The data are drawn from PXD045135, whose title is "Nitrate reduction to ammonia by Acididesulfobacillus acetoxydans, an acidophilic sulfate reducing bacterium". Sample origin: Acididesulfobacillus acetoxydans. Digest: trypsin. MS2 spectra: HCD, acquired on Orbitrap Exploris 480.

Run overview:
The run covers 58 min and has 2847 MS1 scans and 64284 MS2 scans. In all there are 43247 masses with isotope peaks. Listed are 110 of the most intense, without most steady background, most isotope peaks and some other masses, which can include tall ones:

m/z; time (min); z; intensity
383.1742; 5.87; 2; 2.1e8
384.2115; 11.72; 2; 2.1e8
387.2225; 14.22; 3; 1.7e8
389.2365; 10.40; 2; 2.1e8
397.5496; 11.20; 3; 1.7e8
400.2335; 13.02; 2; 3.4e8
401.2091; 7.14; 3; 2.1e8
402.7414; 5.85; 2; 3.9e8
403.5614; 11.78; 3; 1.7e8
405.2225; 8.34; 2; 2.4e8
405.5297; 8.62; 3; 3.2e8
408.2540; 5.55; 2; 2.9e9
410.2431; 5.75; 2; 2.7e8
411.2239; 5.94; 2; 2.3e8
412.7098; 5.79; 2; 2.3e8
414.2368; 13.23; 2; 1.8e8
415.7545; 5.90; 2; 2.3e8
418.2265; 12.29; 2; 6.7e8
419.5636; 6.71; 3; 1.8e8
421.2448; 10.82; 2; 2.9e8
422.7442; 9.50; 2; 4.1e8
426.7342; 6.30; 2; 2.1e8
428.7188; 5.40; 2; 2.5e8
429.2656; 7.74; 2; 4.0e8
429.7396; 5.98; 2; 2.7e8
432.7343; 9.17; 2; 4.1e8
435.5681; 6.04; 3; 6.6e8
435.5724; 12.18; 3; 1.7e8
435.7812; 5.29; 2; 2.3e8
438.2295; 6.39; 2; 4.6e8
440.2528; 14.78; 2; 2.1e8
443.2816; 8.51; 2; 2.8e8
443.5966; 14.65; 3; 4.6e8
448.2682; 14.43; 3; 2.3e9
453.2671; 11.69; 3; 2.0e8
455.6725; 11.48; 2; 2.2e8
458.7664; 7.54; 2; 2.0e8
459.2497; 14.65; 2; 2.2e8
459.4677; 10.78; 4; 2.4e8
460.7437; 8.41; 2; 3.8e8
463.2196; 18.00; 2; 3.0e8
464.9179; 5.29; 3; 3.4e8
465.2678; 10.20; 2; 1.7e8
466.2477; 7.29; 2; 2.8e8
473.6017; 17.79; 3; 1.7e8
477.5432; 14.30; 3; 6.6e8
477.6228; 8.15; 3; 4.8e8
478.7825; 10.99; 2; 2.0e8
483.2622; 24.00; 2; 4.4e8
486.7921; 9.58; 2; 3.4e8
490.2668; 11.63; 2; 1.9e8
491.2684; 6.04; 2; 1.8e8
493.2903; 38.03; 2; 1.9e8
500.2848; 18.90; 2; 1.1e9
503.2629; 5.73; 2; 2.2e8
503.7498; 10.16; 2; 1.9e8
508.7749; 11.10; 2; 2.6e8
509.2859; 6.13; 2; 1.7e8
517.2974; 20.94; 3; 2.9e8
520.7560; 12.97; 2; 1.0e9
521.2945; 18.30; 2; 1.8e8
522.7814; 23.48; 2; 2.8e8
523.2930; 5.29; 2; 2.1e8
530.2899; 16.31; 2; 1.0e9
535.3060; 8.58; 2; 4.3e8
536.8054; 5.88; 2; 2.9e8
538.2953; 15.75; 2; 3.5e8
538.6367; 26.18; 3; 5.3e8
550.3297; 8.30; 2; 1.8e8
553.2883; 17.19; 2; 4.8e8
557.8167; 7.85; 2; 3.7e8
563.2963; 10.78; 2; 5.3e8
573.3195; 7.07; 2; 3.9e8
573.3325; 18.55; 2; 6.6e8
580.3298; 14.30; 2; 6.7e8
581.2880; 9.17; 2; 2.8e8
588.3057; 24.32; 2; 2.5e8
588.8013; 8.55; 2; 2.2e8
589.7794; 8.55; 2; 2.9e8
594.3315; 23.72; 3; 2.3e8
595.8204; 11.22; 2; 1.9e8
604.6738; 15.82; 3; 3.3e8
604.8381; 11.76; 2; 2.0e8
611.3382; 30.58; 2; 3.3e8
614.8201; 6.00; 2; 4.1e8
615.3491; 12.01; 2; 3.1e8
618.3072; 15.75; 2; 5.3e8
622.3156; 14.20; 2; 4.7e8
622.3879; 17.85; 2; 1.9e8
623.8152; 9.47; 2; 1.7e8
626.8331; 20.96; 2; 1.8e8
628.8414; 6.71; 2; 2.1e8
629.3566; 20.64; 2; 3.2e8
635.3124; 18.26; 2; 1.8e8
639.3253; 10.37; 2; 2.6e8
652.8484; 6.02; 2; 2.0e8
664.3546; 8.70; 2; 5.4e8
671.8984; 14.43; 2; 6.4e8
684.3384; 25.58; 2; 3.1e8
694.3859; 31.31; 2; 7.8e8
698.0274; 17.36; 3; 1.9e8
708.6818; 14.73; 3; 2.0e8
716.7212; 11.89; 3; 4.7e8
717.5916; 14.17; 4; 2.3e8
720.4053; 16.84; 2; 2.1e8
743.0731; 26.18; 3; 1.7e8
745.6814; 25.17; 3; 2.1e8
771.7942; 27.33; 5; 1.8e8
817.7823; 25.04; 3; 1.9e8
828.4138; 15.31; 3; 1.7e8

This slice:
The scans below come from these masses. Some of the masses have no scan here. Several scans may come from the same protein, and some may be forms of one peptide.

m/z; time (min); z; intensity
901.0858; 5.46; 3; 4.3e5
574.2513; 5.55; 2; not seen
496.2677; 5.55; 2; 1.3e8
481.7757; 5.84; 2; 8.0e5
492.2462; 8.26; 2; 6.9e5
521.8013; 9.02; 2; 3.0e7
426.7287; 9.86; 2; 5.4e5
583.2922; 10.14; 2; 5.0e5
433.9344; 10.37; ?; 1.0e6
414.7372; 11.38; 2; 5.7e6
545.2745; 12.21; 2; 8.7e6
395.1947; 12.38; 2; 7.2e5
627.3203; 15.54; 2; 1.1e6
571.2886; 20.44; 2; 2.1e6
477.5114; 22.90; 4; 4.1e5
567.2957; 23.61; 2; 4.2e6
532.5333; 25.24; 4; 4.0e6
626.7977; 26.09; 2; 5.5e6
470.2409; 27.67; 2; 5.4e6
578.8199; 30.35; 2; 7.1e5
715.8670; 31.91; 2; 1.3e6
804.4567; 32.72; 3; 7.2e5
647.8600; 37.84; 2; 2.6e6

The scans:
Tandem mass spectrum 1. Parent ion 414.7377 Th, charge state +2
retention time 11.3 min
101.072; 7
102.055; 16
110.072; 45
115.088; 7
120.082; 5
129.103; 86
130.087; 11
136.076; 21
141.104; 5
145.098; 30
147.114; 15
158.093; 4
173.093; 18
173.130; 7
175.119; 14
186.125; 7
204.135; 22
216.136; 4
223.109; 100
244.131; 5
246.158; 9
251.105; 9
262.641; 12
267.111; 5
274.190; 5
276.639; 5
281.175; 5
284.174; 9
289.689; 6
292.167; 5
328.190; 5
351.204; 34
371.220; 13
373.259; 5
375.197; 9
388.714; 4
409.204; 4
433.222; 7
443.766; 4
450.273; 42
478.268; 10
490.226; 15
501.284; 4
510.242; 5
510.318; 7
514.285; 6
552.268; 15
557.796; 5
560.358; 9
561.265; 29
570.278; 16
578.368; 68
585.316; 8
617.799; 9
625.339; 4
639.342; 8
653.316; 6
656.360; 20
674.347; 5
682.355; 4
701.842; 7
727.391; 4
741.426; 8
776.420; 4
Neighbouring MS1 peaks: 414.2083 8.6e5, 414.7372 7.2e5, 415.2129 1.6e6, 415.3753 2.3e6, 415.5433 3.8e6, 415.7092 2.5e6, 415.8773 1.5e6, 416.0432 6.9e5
Interpreted peaks: {"y1 +K": 147.114, "y2 +G": 204.135, "y3 +F": 351.204, "y4 +V": 450.273, "y5 +K": 578.368, "y5++": 289.689, "y6 +Y": 741.426, "y6++": 371.220, "b2 +SY": 251.105, "b4 +KV": 478.268, "b5 +F": 625.339, "b6 +G": 682.355, "y1-H2O": 129.103, "y1-NH3": 130.087, "y2-H2O": 186.125, "y5-NH3++": 281.175, "a2": 223.109, "internal YK": 292.167, "F immonium": 120.082, "Y immonium": 136.076}
Top candidate: SYKVFGK
P(correct): 99%
Source protein: Acetolactate synthase (DEACI_2331, A0A8S0WP40)
Likely interfering peptide: EFRHLADEAR (3+), giving y1 175.119, y2 246.158, b3 433.222, y4 490.226, y5 561.265, b4 570.278, y6 674.347

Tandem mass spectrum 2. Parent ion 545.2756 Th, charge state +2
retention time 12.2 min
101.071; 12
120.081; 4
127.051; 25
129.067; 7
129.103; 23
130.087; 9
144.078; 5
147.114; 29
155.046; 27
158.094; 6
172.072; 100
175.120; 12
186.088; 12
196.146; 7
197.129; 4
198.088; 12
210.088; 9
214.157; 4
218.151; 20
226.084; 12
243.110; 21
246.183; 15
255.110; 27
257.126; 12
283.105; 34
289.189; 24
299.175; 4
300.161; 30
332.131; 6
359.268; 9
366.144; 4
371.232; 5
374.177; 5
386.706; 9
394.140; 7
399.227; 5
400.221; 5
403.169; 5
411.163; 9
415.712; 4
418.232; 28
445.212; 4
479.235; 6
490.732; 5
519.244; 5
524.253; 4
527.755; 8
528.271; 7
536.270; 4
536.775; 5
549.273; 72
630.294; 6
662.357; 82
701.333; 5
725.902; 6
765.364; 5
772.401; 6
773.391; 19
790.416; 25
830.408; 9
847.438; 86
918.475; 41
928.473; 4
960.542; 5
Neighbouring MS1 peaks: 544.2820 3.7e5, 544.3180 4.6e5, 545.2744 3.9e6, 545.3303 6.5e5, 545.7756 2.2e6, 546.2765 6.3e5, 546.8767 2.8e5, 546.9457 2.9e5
Interpreted peaks: {"y1 +K": 147.114, "y2 +A": 218.151, "y3 +A": 289.189, "y4 +E": 418.232, "y5 +M": 549.273, "y6 +I": 662.357, "y7 +Q": 790.416, "y8 +G": 847.438, "y9 +A": 918.475, "b2 +GN": 172.072, "b3 +A": 243.110, "y1-H2O": 129.103, "y1-NH3": 130.087, "y4-H2O": 400.221, "y7-H2O": 772.401, "y7-NH3": 773.391, "y7-H2O++": 386.706, "y8-NH3": 830.408, "y8-NH3++": 415.712, "b2-NH3": 155.046, "b3-NH3": 226.084, "b4-NH3": 283.105, "b5-NH3": 411.163, "b6-NH3": 524.253, "a2": 144.078, "precursor-H2O++": 536.270, "internal AG": 129.067, "internal NA-CO": 158.094, "internal NA": 186.088, "internal AGQ": 257.126, "internal GQI": 299.175, "internal MEA": 332.131, "internal IME": 374.177, "internal MEAA": 403.169, "internal IMEA": 445.212, "Q immonium": 101.071, "precursor-H2O++ isotope": 536.775}
Top candidate: GNAGQIMEAAK
P(correct): 99%
Source protein: Acetolactate synthase (DEACI_2331, A0A8S0WP40)

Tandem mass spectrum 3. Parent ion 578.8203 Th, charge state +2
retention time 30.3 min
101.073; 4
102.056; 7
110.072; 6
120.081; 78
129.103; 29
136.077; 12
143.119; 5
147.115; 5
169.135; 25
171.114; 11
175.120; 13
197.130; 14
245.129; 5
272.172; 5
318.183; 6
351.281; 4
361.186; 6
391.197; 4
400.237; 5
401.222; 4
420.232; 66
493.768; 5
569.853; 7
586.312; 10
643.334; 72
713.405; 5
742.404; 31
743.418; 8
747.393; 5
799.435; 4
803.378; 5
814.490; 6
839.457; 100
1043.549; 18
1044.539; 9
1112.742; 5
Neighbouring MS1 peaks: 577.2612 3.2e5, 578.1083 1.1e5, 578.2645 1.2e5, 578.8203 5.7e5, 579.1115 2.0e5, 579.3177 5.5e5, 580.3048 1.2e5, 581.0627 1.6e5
Interpreted peaks: {"y1 +R": 175.120, "y2 +P": 272.172, "y3 +Q": 400.237, "y4 +W": 586.312, "y5 +G": 643.334, "y6 +V": 742.404, "y7 +P": 839.457, "y7++": 420.232, "y8++ +F": 493.768, "y9 +G": 1043.549, "b2 +IG": 171.114, "b3 +F": 318.183, "a2": 143.119, "internal PV-CO": 169.135, "internal PV": 197.130, "internal FP": 245.129, "internal GFPV": 401.222, "Q immonium": 101.073, "F immonium": 120.081}
Top candidate: IGFPVGWQPR
P(correct): 99%
Source protein: Tfp pilus assembly protein, ATPase PilM (DEACI_1513, A0A8S0X5E6)

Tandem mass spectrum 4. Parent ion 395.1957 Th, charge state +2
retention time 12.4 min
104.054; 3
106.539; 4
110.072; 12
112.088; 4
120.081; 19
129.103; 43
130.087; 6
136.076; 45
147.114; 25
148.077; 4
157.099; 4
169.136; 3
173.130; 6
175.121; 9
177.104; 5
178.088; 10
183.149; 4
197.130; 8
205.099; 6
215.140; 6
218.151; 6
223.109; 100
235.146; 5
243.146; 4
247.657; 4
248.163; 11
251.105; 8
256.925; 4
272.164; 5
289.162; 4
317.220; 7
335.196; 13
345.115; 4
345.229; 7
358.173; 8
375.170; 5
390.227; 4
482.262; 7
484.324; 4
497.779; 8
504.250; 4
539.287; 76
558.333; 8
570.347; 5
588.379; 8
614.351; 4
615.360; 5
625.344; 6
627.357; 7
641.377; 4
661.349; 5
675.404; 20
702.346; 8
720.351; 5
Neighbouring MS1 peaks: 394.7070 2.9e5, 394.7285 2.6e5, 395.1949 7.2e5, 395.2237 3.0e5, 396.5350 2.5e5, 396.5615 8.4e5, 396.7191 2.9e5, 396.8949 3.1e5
Interpreted peaks: {"y1 +K": 147.114, "y2 +T": 248.163, "y3 +S": 335.196, "y4 +F": 482.262, "y5 +G": 539.287, "y6 +Y": 702.346, "b2 +SY": 251.105, "y1-H2O": 129.103, "y1-NH3": 130.087, "a2": 223.109, "internal GF-CO": 177.104, "internal GF": 205.099, "F immonium": 120.081, "Y immonium": 136.076}
Top candidate: SYGFSTK
P(correct): 99%
Source protein: DUF2786 domain-containing protein (DEACI_2624, A0A8S0W3U3)

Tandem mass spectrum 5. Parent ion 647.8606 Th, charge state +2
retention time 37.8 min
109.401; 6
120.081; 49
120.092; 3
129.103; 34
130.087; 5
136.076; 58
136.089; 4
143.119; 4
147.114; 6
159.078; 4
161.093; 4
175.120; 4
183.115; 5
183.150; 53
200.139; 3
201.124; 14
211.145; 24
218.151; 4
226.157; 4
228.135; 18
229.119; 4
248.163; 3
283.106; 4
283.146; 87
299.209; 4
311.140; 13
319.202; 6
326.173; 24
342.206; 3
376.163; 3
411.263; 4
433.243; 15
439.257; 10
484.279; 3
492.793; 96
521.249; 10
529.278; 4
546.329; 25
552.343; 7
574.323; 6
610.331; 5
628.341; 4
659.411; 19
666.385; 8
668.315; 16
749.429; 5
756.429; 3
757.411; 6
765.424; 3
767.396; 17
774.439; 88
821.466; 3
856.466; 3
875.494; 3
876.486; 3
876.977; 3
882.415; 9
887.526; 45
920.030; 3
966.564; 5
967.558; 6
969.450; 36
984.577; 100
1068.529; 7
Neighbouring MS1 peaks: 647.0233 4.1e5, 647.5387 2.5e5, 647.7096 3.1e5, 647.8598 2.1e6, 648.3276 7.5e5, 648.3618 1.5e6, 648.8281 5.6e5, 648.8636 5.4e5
Interpreted peaks: {"y1 +K": 147.114, "y2 +A": 218.151, "y3 +T": 319.202, "y4 +N": 433.243, "y5 +L": 546.329, "y6 +I": 659.411, "y7 +D": 774.439, "y8 +L": 887.526, "y9 +P": 984.577, "y9++": 492.793, "y10++ +Y": 574.323, "b2 +FY": 311.140, "y1-H2O": 129.103, "y1-NH3": 130.087, "y2-H2O": 200.139, "y2-NH3": 201.124, "y7-H2O": 756.429, "y7-NH3": 757.411, "y9-H2O": 966.564, "y9-NH3": 967.558, "y9-NH3++": 484.279, "a2": 283.146, "internal PL-CO": 183.150, "internal PL": 211.145, "internal LN": 228.135, "internal LD": 229.119, "internal PLD": 326.173, "internal LDI": 342.206, "internal PLDI": 439.257, "internal PLDIL": 552.343, "internal PLDILN": 666.385, "F immonium": 120.081, "Y immonium": 136.076}
Top candidate: FYPLDILNTAK
P(correct): 99%
Source protein: 4Fe-4S ferredoxin, iron-sulphur binding, conserved site (DEACI_4128, A0A8S0Y4V7)

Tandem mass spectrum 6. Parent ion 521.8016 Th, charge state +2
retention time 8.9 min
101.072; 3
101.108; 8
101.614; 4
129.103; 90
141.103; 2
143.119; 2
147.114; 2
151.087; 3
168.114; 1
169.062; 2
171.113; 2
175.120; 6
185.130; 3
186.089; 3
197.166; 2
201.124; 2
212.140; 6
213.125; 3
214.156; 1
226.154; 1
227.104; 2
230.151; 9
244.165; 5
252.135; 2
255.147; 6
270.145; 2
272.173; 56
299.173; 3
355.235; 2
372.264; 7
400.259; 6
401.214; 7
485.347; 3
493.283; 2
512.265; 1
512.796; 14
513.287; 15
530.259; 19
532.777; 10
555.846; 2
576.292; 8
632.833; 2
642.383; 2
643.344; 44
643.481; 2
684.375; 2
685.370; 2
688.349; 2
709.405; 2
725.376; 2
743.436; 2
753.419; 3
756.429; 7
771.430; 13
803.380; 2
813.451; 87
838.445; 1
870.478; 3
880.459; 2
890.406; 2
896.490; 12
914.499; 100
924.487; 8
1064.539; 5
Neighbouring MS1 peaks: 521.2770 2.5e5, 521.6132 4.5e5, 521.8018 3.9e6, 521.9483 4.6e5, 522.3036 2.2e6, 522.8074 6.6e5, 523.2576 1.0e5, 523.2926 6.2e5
Interpreted peaks: {"y1 +R": 175.120, "y2 +P": 272.173, "y3 +E": 401.214, "y4 +E": 530.259, "y5 +I": 643.344, "y6 +I": 756.429, "y7 +G": 813.451, "y8 +T": 914.499, "b2 +KT": 230.151, "b4 +GI": 400.259, "b6 +IE": 642.383, "b7 +E": 771.430, "y2-NH3": 255.147, "y8-H2O": 896.490, "b2-H2O": 212.140, "b2-NH3": 213.125, "b3-NH3": 270.145, "b7-H2O": 753.419, "a1": 101.108, "a4": 372.264, "a7": 743.436, "precursor-H2O++": 512.796, "precursor-NH3++": 513.287, "internal GI-CO": 143.119, "internal GI": 171.113, "internal EP": 227.104}
Top candidate: KTGIIEEPR
P(correct): 99%
Source protein: 4Fe-4S ferredoxin, iron-sulphur binding, conserved site (DEACI_4128, A0A8S0Y4V7)

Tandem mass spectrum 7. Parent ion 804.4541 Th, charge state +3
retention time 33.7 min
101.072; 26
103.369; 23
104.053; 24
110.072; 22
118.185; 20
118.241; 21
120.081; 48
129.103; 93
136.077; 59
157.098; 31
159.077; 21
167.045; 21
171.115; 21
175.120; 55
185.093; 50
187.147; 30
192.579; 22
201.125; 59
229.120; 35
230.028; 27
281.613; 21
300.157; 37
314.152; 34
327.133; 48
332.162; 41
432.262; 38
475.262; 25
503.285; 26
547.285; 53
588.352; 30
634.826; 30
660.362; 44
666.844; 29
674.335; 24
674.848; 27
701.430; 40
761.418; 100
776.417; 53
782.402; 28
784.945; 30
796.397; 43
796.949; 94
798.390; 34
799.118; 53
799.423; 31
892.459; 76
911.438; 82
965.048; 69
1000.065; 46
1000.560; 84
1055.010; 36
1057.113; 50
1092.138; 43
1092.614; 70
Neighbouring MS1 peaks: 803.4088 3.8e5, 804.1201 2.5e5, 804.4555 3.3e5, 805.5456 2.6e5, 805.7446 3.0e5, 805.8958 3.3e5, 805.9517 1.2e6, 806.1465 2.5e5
Interpreted peaks: {"y1 +R": 175.120, "y5": 588.352, "b3 +DPN": 327.133, "b10": 1092.614, "a2": 185.093, "Y immonium": 136.077}
Top candidate: DPNAKIPIDKVGADILYVINSR
P(correct): 45%
Also possible: EVALATSKRPELVEADIIVSGGR selected as M+1 (10%)
Source protein: 4Fe-4S ferredoxin, iron-sulphur binding, conserved site (DEACI_4128, A0A8S0Y4V7), if the peptide is right

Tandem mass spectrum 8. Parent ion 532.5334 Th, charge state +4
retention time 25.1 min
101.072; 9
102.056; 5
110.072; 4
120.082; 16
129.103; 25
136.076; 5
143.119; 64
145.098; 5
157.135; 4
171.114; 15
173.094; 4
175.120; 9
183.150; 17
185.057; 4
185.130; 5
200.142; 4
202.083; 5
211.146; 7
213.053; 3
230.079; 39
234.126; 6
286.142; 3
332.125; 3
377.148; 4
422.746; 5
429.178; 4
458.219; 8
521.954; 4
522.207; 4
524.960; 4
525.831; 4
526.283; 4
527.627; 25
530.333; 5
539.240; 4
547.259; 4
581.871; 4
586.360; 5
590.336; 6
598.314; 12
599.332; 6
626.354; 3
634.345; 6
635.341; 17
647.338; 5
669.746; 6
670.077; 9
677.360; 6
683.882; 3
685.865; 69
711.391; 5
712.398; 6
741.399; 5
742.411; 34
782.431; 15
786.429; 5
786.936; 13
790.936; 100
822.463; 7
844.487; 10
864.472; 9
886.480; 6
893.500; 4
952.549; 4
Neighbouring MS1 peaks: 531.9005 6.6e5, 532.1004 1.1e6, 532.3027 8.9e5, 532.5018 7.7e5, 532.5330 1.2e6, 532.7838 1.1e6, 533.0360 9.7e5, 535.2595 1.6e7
Interpreted peaks: {"y1 +R": 175.120, "y4 +ELI": 530.333, "y10++": 635.341, "y11++ +T": 685.865, "y12++ +I": 742.411, "y13++ +P": 790.936, "y13+++": 527.627, "y14++ +F": 864.472, "b2 +AV": 171.114, "b3 +D": 286.142, "b5 +NF": 547.259, "y9-NH3++": 598.314, "y11-NH3++": 677.360, "a2": 143.119, "internal PI-CO": 183.150, "internal DN-CO": 202.083, "internal PI": 211.146, "internal DN": 230.079, "internal DNF": 377.148, "E immonium": 102.056, "H immonium": 110.072, "F immonium": 120.082, "Y immonium": 136.076}
Top candidate: AVDNFPITGYRPHEELIR
P(correct): 99%
Source protein: Aspartate ammonia-lyase (DEACI_0064, A0A8S0WDQ2)

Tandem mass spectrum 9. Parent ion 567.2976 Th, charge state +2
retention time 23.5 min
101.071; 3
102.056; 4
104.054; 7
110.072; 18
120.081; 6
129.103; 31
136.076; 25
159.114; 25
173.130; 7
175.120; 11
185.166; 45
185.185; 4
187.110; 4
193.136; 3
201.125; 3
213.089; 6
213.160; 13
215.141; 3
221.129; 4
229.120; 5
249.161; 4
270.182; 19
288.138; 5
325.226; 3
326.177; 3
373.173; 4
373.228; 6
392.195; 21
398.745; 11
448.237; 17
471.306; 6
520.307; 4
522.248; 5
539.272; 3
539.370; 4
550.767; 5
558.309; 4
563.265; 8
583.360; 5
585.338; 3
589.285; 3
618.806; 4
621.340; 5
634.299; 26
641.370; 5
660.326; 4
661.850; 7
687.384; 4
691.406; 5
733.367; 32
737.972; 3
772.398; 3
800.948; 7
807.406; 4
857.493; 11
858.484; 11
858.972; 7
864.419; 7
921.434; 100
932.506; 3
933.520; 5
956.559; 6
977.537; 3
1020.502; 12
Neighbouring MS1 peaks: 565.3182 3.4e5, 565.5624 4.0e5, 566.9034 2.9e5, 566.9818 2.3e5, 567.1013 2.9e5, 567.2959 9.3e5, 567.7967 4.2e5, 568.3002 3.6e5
Interpreted peaks: {"y1 +R": 175.120, "y4 +AMA": 448.237, "y5 +D": 563.265, "y6 +A": 634.299, "y7 +V": 733.367, "y8 +M": 864.419, "y9 +G": 921.434, "y10 +V": 1020.502, "b2 +IV": 213.160, "b3 +G": 270.182, "a2": 185.166, "internal VGM": 288.138, "M immonium": 104.054}
Top candidate: IVGMVADAMAR
P(correct): 99%
Source protein: 4Fe-4S ferredoxin, iron-sulphur binding, conserved site (DEACI_4128, A0A8S0Y4V7)

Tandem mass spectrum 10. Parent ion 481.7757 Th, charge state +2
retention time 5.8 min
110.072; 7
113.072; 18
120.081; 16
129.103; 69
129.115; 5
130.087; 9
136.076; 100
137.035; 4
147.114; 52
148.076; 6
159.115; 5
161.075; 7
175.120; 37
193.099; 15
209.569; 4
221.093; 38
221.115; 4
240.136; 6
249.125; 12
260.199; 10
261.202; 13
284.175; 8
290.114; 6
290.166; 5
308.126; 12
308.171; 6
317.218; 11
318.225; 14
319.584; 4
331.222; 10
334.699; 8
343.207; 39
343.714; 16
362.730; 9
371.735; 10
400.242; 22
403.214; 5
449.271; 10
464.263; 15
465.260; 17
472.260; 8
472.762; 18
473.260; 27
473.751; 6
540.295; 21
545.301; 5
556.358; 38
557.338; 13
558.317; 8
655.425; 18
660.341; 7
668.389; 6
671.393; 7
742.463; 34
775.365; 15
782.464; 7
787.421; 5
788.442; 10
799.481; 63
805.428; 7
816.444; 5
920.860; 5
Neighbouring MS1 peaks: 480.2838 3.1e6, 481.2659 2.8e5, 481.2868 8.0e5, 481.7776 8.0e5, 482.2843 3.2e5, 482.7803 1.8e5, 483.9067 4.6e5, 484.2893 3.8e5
Interpreted peaks: {"y1 +K": 147.114, "y5": 556.358, "y6 +V": 655.425, "y7 +S": 742.463, "y7++": 371.735, "y8 +G": 799.481, "y8++": 400.242, "b2 +YG": 221.093, "b3 +S": 308.126, "b8": 816.444, "y1-H2O": 129.103, "y1-NH3": 130.087, "y7-H2O++": 362.730, "y8-NH3": 782.464, "b3-H2O": 290.114, "a2": 193.099, "a8": 788.442, "precursor-NH3++": 473.260, "R immonium": 129.115, "Y immonium": 136.076}
Top candidate: YGSVGRPVK
P(correct): 99%
Source protein: HAMP domain protein (DEACI_2868, A0A8S0Y3L6)

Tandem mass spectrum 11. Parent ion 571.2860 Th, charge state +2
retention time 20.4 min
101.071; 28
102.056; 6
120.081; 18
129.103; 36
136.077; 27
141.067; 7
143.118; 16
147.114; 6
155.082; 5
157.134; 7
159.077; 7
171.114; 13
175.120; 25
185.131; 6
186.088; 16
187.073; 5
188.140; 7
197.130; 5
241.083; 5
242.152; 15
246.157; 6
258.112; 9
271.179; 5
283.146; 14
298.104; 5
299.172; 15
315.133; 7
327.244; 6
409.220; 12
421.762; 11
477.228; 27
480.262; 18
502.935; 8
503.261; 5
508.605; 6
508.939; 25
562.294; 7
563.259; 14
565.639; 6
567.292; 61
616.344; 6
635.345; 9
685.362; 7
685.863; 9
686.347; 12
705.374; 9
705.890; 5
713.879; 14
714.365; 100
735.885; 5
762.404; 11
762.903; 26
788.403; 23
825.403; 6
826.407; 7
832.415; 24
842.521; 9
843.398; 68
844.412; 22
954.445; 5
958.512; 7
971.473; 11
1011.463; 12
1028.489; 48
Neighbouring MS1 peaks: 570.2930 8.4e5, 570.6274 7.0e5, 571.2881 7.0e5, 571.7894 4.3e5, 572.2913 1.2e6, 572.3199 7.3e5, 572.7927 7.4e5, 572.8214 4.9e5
Interpreted peaks: {"y1 +R": 175.120, "y2 +A": 246.157, "y3 +Y": 409.220, "y4 +A": 480.262, "y5 +S": 567.292, "y6 +F": 714.365, "y7 +E": 843.398, "y8 +Q": 971.473, "y9 +G": 1028.489, "b2 +LG": 171.114, "b3 +Q": 299.172, "y7-H2O": 825.403, "y8-NH3": 954.445, "y8-H2O++": 477.228, "y9-NH3": 1011.463, "a2": 143.118, "a3": 271.179, "precursor-H2O++": 562.294, "internal SA-H2O": 141.067, "internal SA": 159.077, "internal GQ": 186.088, "internal QE": 258.112, "internal GQE": 315.133, "Q immonium": 101.071, "E immonium": 102.056, "F immonium": 120.081, "Y immonium": 136.077}
Top candidate: LGQEFSAYAR
P(correct): 99%
Source protein: Aspartate ammonia-lyase (DEACI_0064, A0A8S0WDQ2)

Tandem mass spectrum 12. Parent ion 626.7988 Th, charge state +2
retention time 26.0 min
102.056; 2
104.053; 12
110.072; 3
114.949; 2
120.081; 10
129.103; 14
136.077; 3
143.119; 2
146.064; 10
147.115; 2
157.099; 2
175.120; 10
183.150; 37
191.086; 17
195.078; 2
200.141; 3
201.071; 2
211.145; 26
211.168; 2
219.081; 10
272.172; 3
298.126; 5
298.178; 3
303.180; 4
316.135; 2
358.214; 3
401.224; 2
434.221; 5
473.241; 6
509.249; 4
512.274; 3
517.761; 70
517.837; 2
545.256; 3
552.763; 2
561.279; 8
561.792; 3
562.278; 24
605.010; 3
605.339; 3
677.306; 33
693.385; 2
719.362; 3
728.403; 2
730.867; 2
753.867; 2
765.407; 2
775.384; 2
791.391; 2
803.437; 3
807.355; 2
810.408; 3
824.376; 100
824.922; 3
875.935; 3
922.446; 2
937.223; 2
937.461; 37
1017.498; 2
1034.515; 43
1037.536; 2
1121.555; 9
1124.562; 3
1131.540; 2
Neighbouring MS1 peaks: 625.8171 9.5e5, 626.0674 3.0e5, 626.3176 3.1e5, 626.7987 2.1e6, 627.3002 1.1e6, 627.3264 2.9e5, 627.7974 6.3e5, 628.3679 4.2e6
Interpreted peaks: {"y1 +R": 175.120, "y2 +Q": 303.180, "y3 +M": 434.221, "y4 +Q": 562.278, "y5 +D": 677.306, "y6 +F": 824.376, "y7 +L": 937.461, "y8 +P": 1034.515, "y8++": 517.761, "y9 +S": 1121.555, "y9++": 561.279, "b2 +MS": 219.081, "b3 +P": 316.135, "y4-NH3": 545.256, "y6-NH3": 807.355, "y8-NH3": 1017.498, "y8-NH3++": 509.249, "y9-NH3++": 552.763, "b2-H2O": 201.071, "b3-H2O": 298.126, "a2": 191.086, "internal PL-CO": 183.150, "internal PL": 211.145, "internal SPL": 298.178, "internal PLF": 358.214, "internal PLFD": 473.241, "M immonium": 104.053, "F immonium": 120.081}
Top candidate: MSPLFDQMQR
P(correct): 99%
Source protein: Cysteine desulfurase IscS (iscS, A0A8S0WNZ6)

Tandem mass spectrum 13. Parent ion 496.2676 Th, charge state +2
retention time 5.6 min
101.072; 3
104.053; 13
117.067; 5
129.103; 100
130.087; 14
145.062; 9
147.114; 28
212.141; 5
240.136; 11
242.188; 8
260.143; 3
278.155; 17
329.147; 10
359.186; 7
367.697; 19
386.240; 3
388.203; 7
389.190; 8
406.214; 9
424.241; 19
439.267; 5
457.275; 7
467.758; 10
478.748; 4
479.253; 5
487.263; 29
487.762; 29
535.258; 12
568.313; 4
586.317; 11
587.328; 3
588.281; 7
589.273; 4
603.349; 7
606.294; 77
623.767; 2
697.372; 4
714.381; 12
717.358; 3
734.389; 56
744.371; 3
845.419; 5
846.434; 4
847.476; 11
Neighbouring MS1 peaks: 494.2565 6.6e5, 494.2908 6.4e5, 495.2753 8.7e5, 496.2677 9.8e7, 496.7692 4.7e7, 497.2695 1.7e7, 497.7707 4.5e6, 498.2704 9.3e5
Interpreted peaks: {"y1 +K": 147.114, "y2 +M": 278.155, "y3 +Q": 406.214, "y4 +E": 535.258, "y5 +A": 606.294, "y6 +K": 734.389, "y6++": 367.697, "y7 +L": 847.476, "y7++": 424.241, "y8++ +S": 467.758, "b2 +GS": 145.062, "b4 +LK": 386.240, "b5 +A": 457.275, "b6 +E": 586.317, "b7 +Q": 714.381, "b8 +M": 845.419, "y1-H2O": 129.103, "y1-NH3": 130.087, "y2-H2O": 260.143, "y3-H2O": 388.203, "y3-NH3": 389.190, "y5-H2O": 588.281, "y5-NH3": 589.273, "y6-NH3": 717.358, "y6-NH3++": 359.186, "b3-H2O": 240.136, "b5-H2O": 439.267, "b6-H2O": 568.313, "a2": 117.067, "precursor-H2O++": 487.263, "internal LK": 242.188, "internal AEQ": 329.147, "Q immonium": 101.072, "M immonium": 104.053, "precursor-H2O++ isotope": 487.762}
Top candidate: GSLKAEQMK
P(correct): 99%
Source protein: 4Fe-4S ferredoxin, iron-sulphur binding, conserved site (DEACI_4128, A0A8S0Y4V7)

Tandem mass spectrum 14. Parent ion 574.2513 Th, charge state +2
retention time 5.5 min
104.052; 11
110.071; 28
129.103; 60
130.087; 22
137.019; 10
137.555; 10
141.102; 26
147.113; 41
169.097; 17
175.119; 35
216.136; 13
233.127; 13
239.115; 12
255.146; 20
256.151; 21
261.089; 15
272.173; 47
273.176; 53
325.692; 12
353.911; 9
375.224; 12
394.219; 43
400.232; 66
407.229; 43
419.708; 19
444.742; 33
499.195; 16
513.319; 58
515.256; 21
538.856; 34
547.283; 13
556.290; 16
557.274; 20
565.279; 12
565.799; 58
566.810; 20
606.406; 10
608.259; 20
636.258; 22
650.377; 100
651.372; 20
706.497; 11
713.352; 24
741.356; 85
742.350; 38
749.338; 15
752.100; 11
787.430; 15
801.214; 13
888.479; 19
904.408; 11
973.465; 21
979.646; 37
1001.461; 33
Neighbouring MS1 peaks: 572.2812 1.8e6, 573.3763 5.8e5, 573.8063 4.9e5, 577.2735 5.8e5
Interpreted peaks: nothing assigned
Top candidate: none found

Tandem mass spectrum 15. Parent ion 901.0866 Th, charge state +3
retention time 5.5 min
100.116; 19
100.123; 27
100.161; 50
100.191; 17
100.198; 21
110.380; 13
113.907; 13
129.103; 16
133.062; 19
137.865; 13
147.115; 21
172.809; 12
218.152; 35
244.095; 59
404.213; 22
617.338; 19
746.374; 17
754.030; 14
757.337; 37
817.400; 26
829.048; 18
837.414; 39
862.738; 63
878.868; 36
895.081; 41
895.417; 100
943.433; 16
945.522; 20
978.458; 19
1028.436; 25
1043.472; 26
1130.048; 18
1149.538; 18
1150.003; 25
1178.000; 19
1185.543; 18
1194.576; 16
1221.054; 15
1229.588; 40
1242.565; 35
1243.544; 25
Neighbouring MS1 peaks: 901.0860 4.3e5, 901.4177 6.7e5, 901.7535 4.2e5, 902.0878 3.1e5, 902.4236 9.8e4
Interpreted peaks: {"y1 +K": 147.115, "y2 +A": 218.152, "y4 +GE": 404.213, "y6 +NV": 617.338, "y7 +E": 746.374, "y15++": 837.414, "y22++": 1229.588, "b2 +DQ": 244.095, "b9": 1028.436, "b13++": 757.337, "b17++": 978.458, "b20++ +ENV": 1149.538, "b22++ +GE": 1242.565, "y1-H2O": 129.103, "y21-NH3++": 1185.543, "precursor-H2O+++": 895.081, "precursor-NH3+++": 895.417}
Top candidate: DQAESPREDKNQDQDKAENVGEAK
P(correct): 90%
Source protein: Diaminopimelate epimerase (dapF, A0A8S0XCU0)

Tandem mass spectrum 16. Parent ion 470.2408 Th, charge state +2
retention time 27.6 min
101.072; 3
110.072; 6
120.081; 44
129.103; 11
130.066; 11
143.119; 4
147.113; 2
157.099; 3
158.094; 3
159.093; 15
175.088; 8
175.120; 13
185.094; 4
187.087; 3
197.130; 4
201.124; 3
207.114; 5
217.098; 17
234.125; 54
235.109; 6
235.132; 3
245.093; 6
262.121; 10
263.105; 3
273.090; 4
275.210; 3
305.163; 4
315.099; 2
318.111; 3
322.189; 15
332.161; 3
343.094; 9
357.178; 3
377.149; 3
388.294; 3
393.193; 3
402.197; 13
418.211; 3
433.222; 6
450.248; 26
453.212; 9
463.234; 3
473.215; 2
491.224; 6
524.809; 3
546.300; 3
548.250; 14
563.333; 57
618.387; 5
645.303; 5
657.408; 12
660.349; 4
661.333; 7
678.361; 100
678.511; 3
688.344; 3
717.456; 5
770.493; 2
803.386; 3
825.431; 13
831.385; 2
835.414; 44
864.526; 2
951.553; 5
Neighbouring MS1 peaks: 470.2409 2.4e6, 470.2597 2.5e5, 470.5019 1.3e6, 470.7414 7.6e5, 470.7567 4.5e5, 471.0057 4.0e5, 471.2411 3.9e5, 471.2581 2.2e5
Interpreted peaks: {"y1 +R": 175.120, "y2 +F": 322.189, "y3 +Q": 450.248, "y4 +L": 563.333, "y5 +D": 678.361, "y6 +F": 825.431, "b2 +NF": 262.121, "b3 +D": 377.149, "y1-NH3": 158.094, "y2-NH3": 305.163, "y3-NH3": 433.222, "y5-H2O": 660.349, "y5-NH3": 661.333, "b2-NH3": 245.093, "a2": 234.125, "internal FD-CO": 235.109, "internal FD": 263.105, "internal DLQ": 357.178, "Q immonium": 101.072, "F immonium": 120.081}
Top candidate: NFDLQFR
P(correct): 99%
Source protein: 4Fe-4S ferredoxin, iron-sulphur binding, conserved site (DEACI_4128, A0A8S0Y4V7)

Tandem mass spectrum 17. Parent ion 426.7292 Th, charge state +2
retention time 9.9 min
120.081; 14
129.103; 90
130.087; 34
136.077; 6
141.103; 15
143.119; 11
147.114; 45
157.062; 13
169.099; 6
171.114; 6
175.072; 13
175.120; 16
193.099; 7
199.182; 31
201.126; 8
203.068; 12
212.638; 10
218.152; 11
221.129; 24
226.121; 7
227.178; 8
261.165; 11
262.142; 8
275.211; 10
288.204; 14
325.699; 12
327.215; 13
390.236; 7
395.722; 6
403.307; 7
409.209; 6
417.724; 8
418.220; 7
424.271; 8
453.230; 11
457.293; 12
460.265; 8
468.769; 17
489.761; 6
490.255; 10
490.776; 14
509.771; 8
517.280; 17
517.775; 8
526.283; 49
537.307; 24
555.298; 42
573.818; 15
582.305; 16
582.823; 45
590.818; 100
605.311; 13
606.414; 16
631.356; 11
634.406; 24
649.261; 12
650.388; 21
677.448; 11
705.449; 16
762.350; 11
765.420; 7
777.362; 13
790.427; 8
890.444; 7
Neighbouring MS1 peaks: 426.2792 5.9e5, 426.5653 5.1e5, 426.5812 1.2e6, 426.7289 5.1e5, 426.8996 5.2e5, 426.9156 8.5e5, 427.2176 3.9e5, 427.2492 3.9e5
Interpreted peaks: {"y1 +K": 147.114, "y2 +D": 262.142, "y3 +K": 390.236, "y4 +F": 537.307, "y5 +L": 650.388, "y5++": 325.699, "y6 +D": 765.420, "b2 +SD": 203.068, "y1-H2O": 129.103, "y1-NH3": 130.087, "a2": 175.072, "precursor-H2O++": 417.724, "precursor-NH3++": 418.220, "F immonium": 120.081}
Top candidate: SDLFKDK
P(correct): 99%
Source protein: 4Fe-4S ferredoxin, iron-sulphur binding, conserved site (DEACI_4128, A0A8S0Y4V7)

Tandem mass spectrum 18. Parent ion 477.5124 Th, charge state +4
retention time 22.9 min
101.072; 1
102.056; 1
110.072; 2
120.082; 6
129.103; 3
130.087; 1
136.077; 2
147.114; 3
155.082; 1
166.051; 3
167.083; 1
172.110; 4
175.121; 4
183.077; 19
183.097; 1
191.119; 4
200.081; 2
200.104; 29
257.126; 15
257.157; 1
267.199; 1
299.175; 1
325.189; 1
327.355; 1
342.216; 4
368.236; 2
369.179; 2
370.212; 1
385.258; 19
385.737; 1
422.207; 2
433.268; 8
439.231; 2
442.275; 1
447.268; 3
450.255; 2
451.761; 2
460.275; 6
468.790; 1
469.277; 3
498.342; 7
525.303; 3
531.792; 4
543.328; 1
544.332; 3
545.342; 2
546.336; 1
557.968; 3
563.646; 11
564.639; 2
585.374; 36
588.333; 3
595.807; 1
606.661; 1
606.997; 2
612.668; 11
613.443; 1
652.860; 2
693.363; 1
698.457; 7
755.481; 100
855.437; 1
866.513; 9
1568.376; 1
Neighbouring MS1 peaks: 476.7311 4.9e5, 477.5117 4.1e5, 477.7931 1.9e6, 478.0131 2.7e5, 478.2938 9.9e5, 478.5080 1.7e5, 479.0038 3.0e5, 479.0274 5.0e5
Interpreted peaks: {"y1 +R": 175.121, "y6++": 385.737, "y7++ +E": 450.255, "y8++ +Y": 531.792, "y9++ +I": 588.333, "y10++ +E": 652.860, "y12+++ +RL": 525.303, "y13+++ +D": 563.646, "y14+++ +F": 612.668, "a2": 191.119, "E immonium": 102.056, "F immonium": 120.082, "Y immonium": 136.077}
Top candidate: AFDRLEIYEDRVKPR
P(correct): 90%
Source protein: CoA-substrate-specific enzyme activase domain protein (DEACI_2070, A0A8S0WNM3)
Likely interfering peptide: AQGLSIPLR (2+), giving b2 200.104, b3 257.126, b4 370.212, y3 385.258, y4 498.342, y5 585.374, y6 698.457, y7 755.481

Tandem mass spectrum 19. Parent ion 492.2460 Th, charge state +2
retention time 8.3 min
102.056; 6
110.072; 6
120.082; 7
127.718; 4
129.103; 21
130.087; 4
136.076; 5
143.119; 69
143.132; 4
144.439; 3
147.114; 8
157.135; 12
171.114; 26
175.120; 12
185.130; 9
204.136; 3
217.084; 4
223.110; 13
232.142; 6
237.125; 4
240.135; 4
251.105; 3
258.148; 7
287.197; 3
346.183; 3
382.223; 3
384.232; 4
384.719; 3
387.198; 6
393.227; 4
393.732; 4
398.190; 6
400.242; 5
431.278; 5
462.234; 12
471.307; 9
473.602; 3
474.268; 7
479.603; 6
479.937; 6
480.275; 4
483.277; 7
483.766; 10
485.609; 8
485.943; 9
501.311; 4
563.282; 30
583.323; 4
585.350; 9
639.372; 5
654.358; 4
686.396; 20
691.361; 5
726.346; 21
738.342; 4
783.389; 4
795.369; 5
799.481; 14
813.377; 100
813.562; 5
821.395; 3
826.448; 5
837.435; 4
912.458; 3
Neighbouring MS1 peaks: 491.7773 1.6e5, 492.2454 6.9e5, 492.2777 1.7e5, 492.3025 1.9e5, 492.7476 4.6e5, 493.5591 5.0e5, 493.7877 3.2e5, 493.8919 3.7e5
Interpreted peaks: {"y1 +R": 175.120, "y2 +G": 232.142, "y4 +TE": 462.234, "y5 +T": 563.282, "y6 +Y": 726.346, "y7 +S": 813.377, "b2 +AV": 171.114, "b3 +S": 258.148, "y4-NH3++": 223.110, "y7-H2O": 795.369, "y7-H2O++": 398.190, "b3-H2O": 240.135, "a2": 143.119, "internal SY": 251.105, "E immonium": 102.056, "Y immonium": 136.076}
Top candidate: AVSYTTEGR
P(correct): 99%
Source protein: 3'-5' exoribonuclease YhaM (DEACI_0892, A0A8S0X3N2)
Likely interfering peptide: RTEPVAEEMGKAR (3+), giving b3 387.198, y4 431.278, b5 583.323, b6 654.358, y6 691.361

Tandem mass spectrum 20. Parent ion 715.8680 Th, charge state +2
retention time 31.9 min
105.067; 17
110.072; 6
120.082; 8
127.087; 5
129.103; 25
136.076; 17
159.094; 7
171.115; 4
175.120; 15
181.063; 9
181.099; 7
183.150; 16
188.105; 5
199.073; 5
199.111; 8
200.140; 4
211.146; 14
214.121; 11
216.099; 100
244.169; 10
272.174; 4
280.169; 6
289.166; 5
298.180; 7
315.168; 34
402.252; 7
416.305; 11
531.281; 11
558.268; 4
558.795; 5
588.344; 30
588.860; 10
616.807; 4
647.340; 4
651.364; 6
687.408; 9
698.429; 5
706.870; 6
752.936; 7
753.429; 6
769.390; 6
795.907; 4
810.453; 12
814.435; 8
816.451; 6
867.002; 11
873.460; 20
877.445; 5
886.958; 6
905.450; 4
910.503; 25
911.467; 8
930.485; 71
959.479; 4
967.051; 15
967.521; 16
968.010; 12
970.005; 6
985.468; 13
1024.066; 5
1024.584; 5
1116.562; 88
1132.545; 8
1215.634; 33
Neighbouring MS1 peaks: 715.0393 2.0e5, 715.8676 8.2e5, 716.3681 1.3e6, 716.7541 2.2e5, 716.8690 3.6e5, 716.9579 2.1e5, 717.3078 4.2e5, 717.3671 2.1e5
Interpreted peaks: {"y1 +R": 175.120, "y2 +N": 289.166, "y3 +L": 402.252, "y5 +VW": 687.408, "y6 +E": 816.451, "y7 +G": 873.460, "y8 +G": 930.485, "y9 +W": 1116.562, "y9++": 558.795, "y10 +V": 1215.634, "b2 +SQ": 216.099, "b3 +V": 315.168, "b5 +WG": 558.268, "b2-NH3": 199.073, "a2": 188.105, "precursor-H2O++": 706.870, "W immonium": 159.094}
Top candidate: SQVWGGEVWLNR
P(correct): 99%
Source protein: 4Fe-4S ferredoxin, iron-sulphur binding, conserved site (DEACI_4128, A0A8S0Y4V7)

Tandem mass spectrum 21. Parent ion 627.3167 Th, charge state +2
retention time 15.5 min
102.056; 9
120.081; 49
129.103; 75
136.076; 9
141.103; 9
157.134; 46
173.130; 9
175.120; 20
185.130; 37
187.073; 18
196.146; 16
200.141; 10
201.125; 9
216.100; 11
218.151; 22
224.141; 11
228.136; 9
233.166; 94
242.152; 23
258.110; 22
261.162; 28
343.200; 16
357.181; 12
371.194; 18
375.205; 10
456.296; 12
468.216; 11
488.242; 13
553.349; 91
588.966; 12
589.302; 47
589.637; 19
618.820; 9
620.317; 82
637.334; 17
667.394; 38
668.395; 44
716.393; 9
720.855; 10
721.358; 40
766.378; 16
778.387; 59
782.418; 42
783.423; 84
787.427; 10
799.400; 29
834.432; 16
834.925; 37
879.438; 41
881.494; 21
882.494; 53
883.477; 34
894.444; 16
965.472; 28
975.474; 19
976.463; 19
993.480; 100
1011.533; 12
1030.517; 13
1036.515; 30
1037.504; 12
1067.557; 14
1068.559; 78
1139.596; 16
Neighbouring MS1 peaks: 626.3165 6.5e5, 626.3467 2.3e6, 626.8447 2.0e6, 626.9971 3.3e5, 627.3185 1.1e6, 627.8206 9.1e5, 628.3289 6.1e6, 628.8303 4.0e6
Interpreted peaks: {"y1 +R": 175.120, "y5": 620.317, "y7 +GT": 778.387, "y8 +T": 879.438, "y9 +N": 993.480, "b2 +FI": 261.162, "b3 +N": 375.205, "b8": 894.444, "y9-H2O": 975.474, "y9-NH3": 976.463, "y9-H2O++": 488.242, "a2": 233.166, "internal TGTP": 357.181, "F immonium": 120.081, "Y immonium": 136.076}
Top candidate: FINTGTPYQGR
P(correct): 90%
Source protein: DUF2786 domain-containing protein (DEACI_2624, A0A8S0W3U3)

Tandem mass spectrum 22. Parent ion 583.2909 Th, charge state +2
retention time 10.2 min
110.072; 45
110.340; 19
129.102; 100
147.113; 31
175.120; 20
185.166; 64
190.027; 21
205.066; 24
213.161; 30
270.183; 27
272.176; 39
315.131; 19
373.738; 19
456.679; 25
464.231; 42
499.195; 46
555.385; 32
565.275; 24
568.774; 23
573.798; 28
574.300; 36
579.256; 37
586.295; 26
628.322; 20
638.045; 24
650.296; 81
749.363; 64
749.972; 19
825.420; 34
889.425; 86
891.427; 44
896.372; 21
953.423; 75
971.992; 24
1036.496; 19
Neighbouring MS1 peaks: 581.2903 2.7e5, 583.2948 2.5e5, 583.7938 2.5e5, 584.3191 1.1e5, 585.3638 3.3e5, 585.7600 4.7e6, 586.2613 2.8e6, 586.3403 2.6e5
Against scan 9, the neutral mass is about 31.99 Da heavier. Shared peaks include that scan's b2, b3 and y1. Shifted by that mass: scan 9's y9 to 953.423.
Interpreted peaks: {"y1 +R": 175.120, "y4 +AM[+15.9949]A": 464.231, "y5 +D": 579.256, "y6 +A": 650.296, "y7 +V": 749.363, "y9 +GM[+15.9949]": 953.423, "b2 +IV": 213.161, "b3 +G": 270.183, "y6-CH4SO": 586.295, "y9-CH4SO": 889.425, "a2": 185.166}
Top candidate: IVGM[+15.9949]VADAM[+15.9949]AR
P(correct): 99%
Source protein: 4Fe-4S ferredoxin, iron-sulphur binding, conserved site (DEACI_4128, A0A8S0Y4V7)

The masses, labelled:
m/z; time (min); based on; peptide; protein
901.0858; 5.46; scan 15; DQAESPREDKNQDQDKAENVGEAK; dapF
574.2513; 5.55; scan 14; unassigned; -
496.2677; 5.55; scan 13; GSLKAEQMK; 4Fe-4S ferredoxin, iron-sulphur binding, conserved site (A0A8S0Y4V7)
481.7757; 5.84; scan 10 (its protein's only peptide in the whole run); YGSVGRPVK; HAMP domain protein (A0A8S0Y3L6) (rests on one peptide)
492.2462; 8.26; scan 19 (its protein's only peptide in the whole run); AVSYTTEGR; 3'-5' exoribonuclease YhaM (A0A8S0X3N2) (rests on one peptide)
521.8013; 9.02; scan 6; KTGIIEEPR; 4Fe-4S ferredoxin, iron-sulphur binding, conserved site (A0A8S0Y4V7)
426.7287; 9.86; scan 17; SDLFKDK; 4Fe-4S ferredoxin, iron-sulphur binding, conserved site (A0A8S0Y4V7)
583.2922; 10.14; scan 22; IVGM[+15.9949]VADAM[+15.9949]AR; 4Fe-4S ferredoxin, iron-sulphur binding, conserved site (A0A8S0Y4V7)
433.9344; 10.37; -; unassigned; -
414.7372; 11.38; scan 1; SYKVFGK; Acetolactate synthase (A0A8S0WP40)
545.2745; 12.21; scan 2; GNAGQIMEAAK; Acetolactate synthase (A0A8S0WP40)
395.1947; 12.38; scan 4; SYGFSTK; DUF2786 domain-containing protein (A0A8S0W3U3)
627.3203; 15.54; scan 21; FINTGTPYQGR; DUF2786 domain-containing protein (A0A8S0W3U3)
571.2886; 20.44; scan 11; LGQEFSAYAR; Aspartate ammonia-lyase (A0A8S0WDQ2)
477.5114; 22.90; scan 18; AFDRLEIYEDRVKPR; CoA-substrate-specific enzyme activase domain protein (A0A8S0WNM3)
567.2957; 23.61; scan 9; IVGMVADAMAR; 4Fe-4S ferredoxin, iron-sulphur binding, conserved site (A0A8S0Y4V7)
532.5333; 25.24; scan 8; AVDNFPITGYRPHEELIR; Aspartate ammonia-lyase (A0A8S0WDQ2)
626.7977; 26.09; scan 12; MSPLFDQMQR; iscS
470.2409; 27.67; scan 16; NFDLQFR; 4Fe-4S ferredoxin, iron-sulphur binding, conserved site (A0A8S0Y4V7)
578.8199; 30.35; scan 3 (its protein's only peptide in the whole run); IGFPVGWQPR; Tfp pilus assembly protein, ATPase PilM (A0A8S0X5E6) (rests on one peptide)
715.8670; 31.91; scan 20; SQVWGGEVWLNR; 4Fe-4S ferredoxin, iron-sulphur binding, conserved site (A0A8S0Y4V7)
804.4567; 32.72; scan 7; DPNAKIPIDKVGADILYVINSR (only a guess); 4Fe-4S ferredoxin, iron-sulphur binding, conserved site (A0A8S0Y4V7), if the peptide is right
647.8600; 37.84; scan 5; FYPLDILNTAK; 4Fe-4S ferredoxin, iron-sulphur binding, conserved site (A0A8S0Y4V7)

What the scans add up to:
- Scans 1 and 2: 2 peptides of Acetolactate synthase (DEACI_2331, A0A8S0WP40). These scans cover residues 194-211 of its 568 residues.
- Scans 4 and 21: 2 peptides of DUF2786 domain-containing protein (DEACI_2624, A0A8S0W3U3). These scans cover residues 131-137 and 187-197 of its 232 residues.
- Scans 5, 6, 9, 13, 16, 17, 20 and 22: 7 peptides of 4Fe-4S ferredoxin, iron-sulphur binding, conserved site (DEACI_4128, A0A8S0Y4V7). These scans cover residues 8-14, 176-186, 220-230, 247-258, 282-288, 300-308 and 354-362 of its 414 residues. Scan 7 may belong here too.
- Scans 8 and 11: 2 peptides of Aspartate ammonia-lyase (DEACI_0064, A0A8S0WDQ2). These scans cover residues 26-43 and 193-202 of its 468 residues.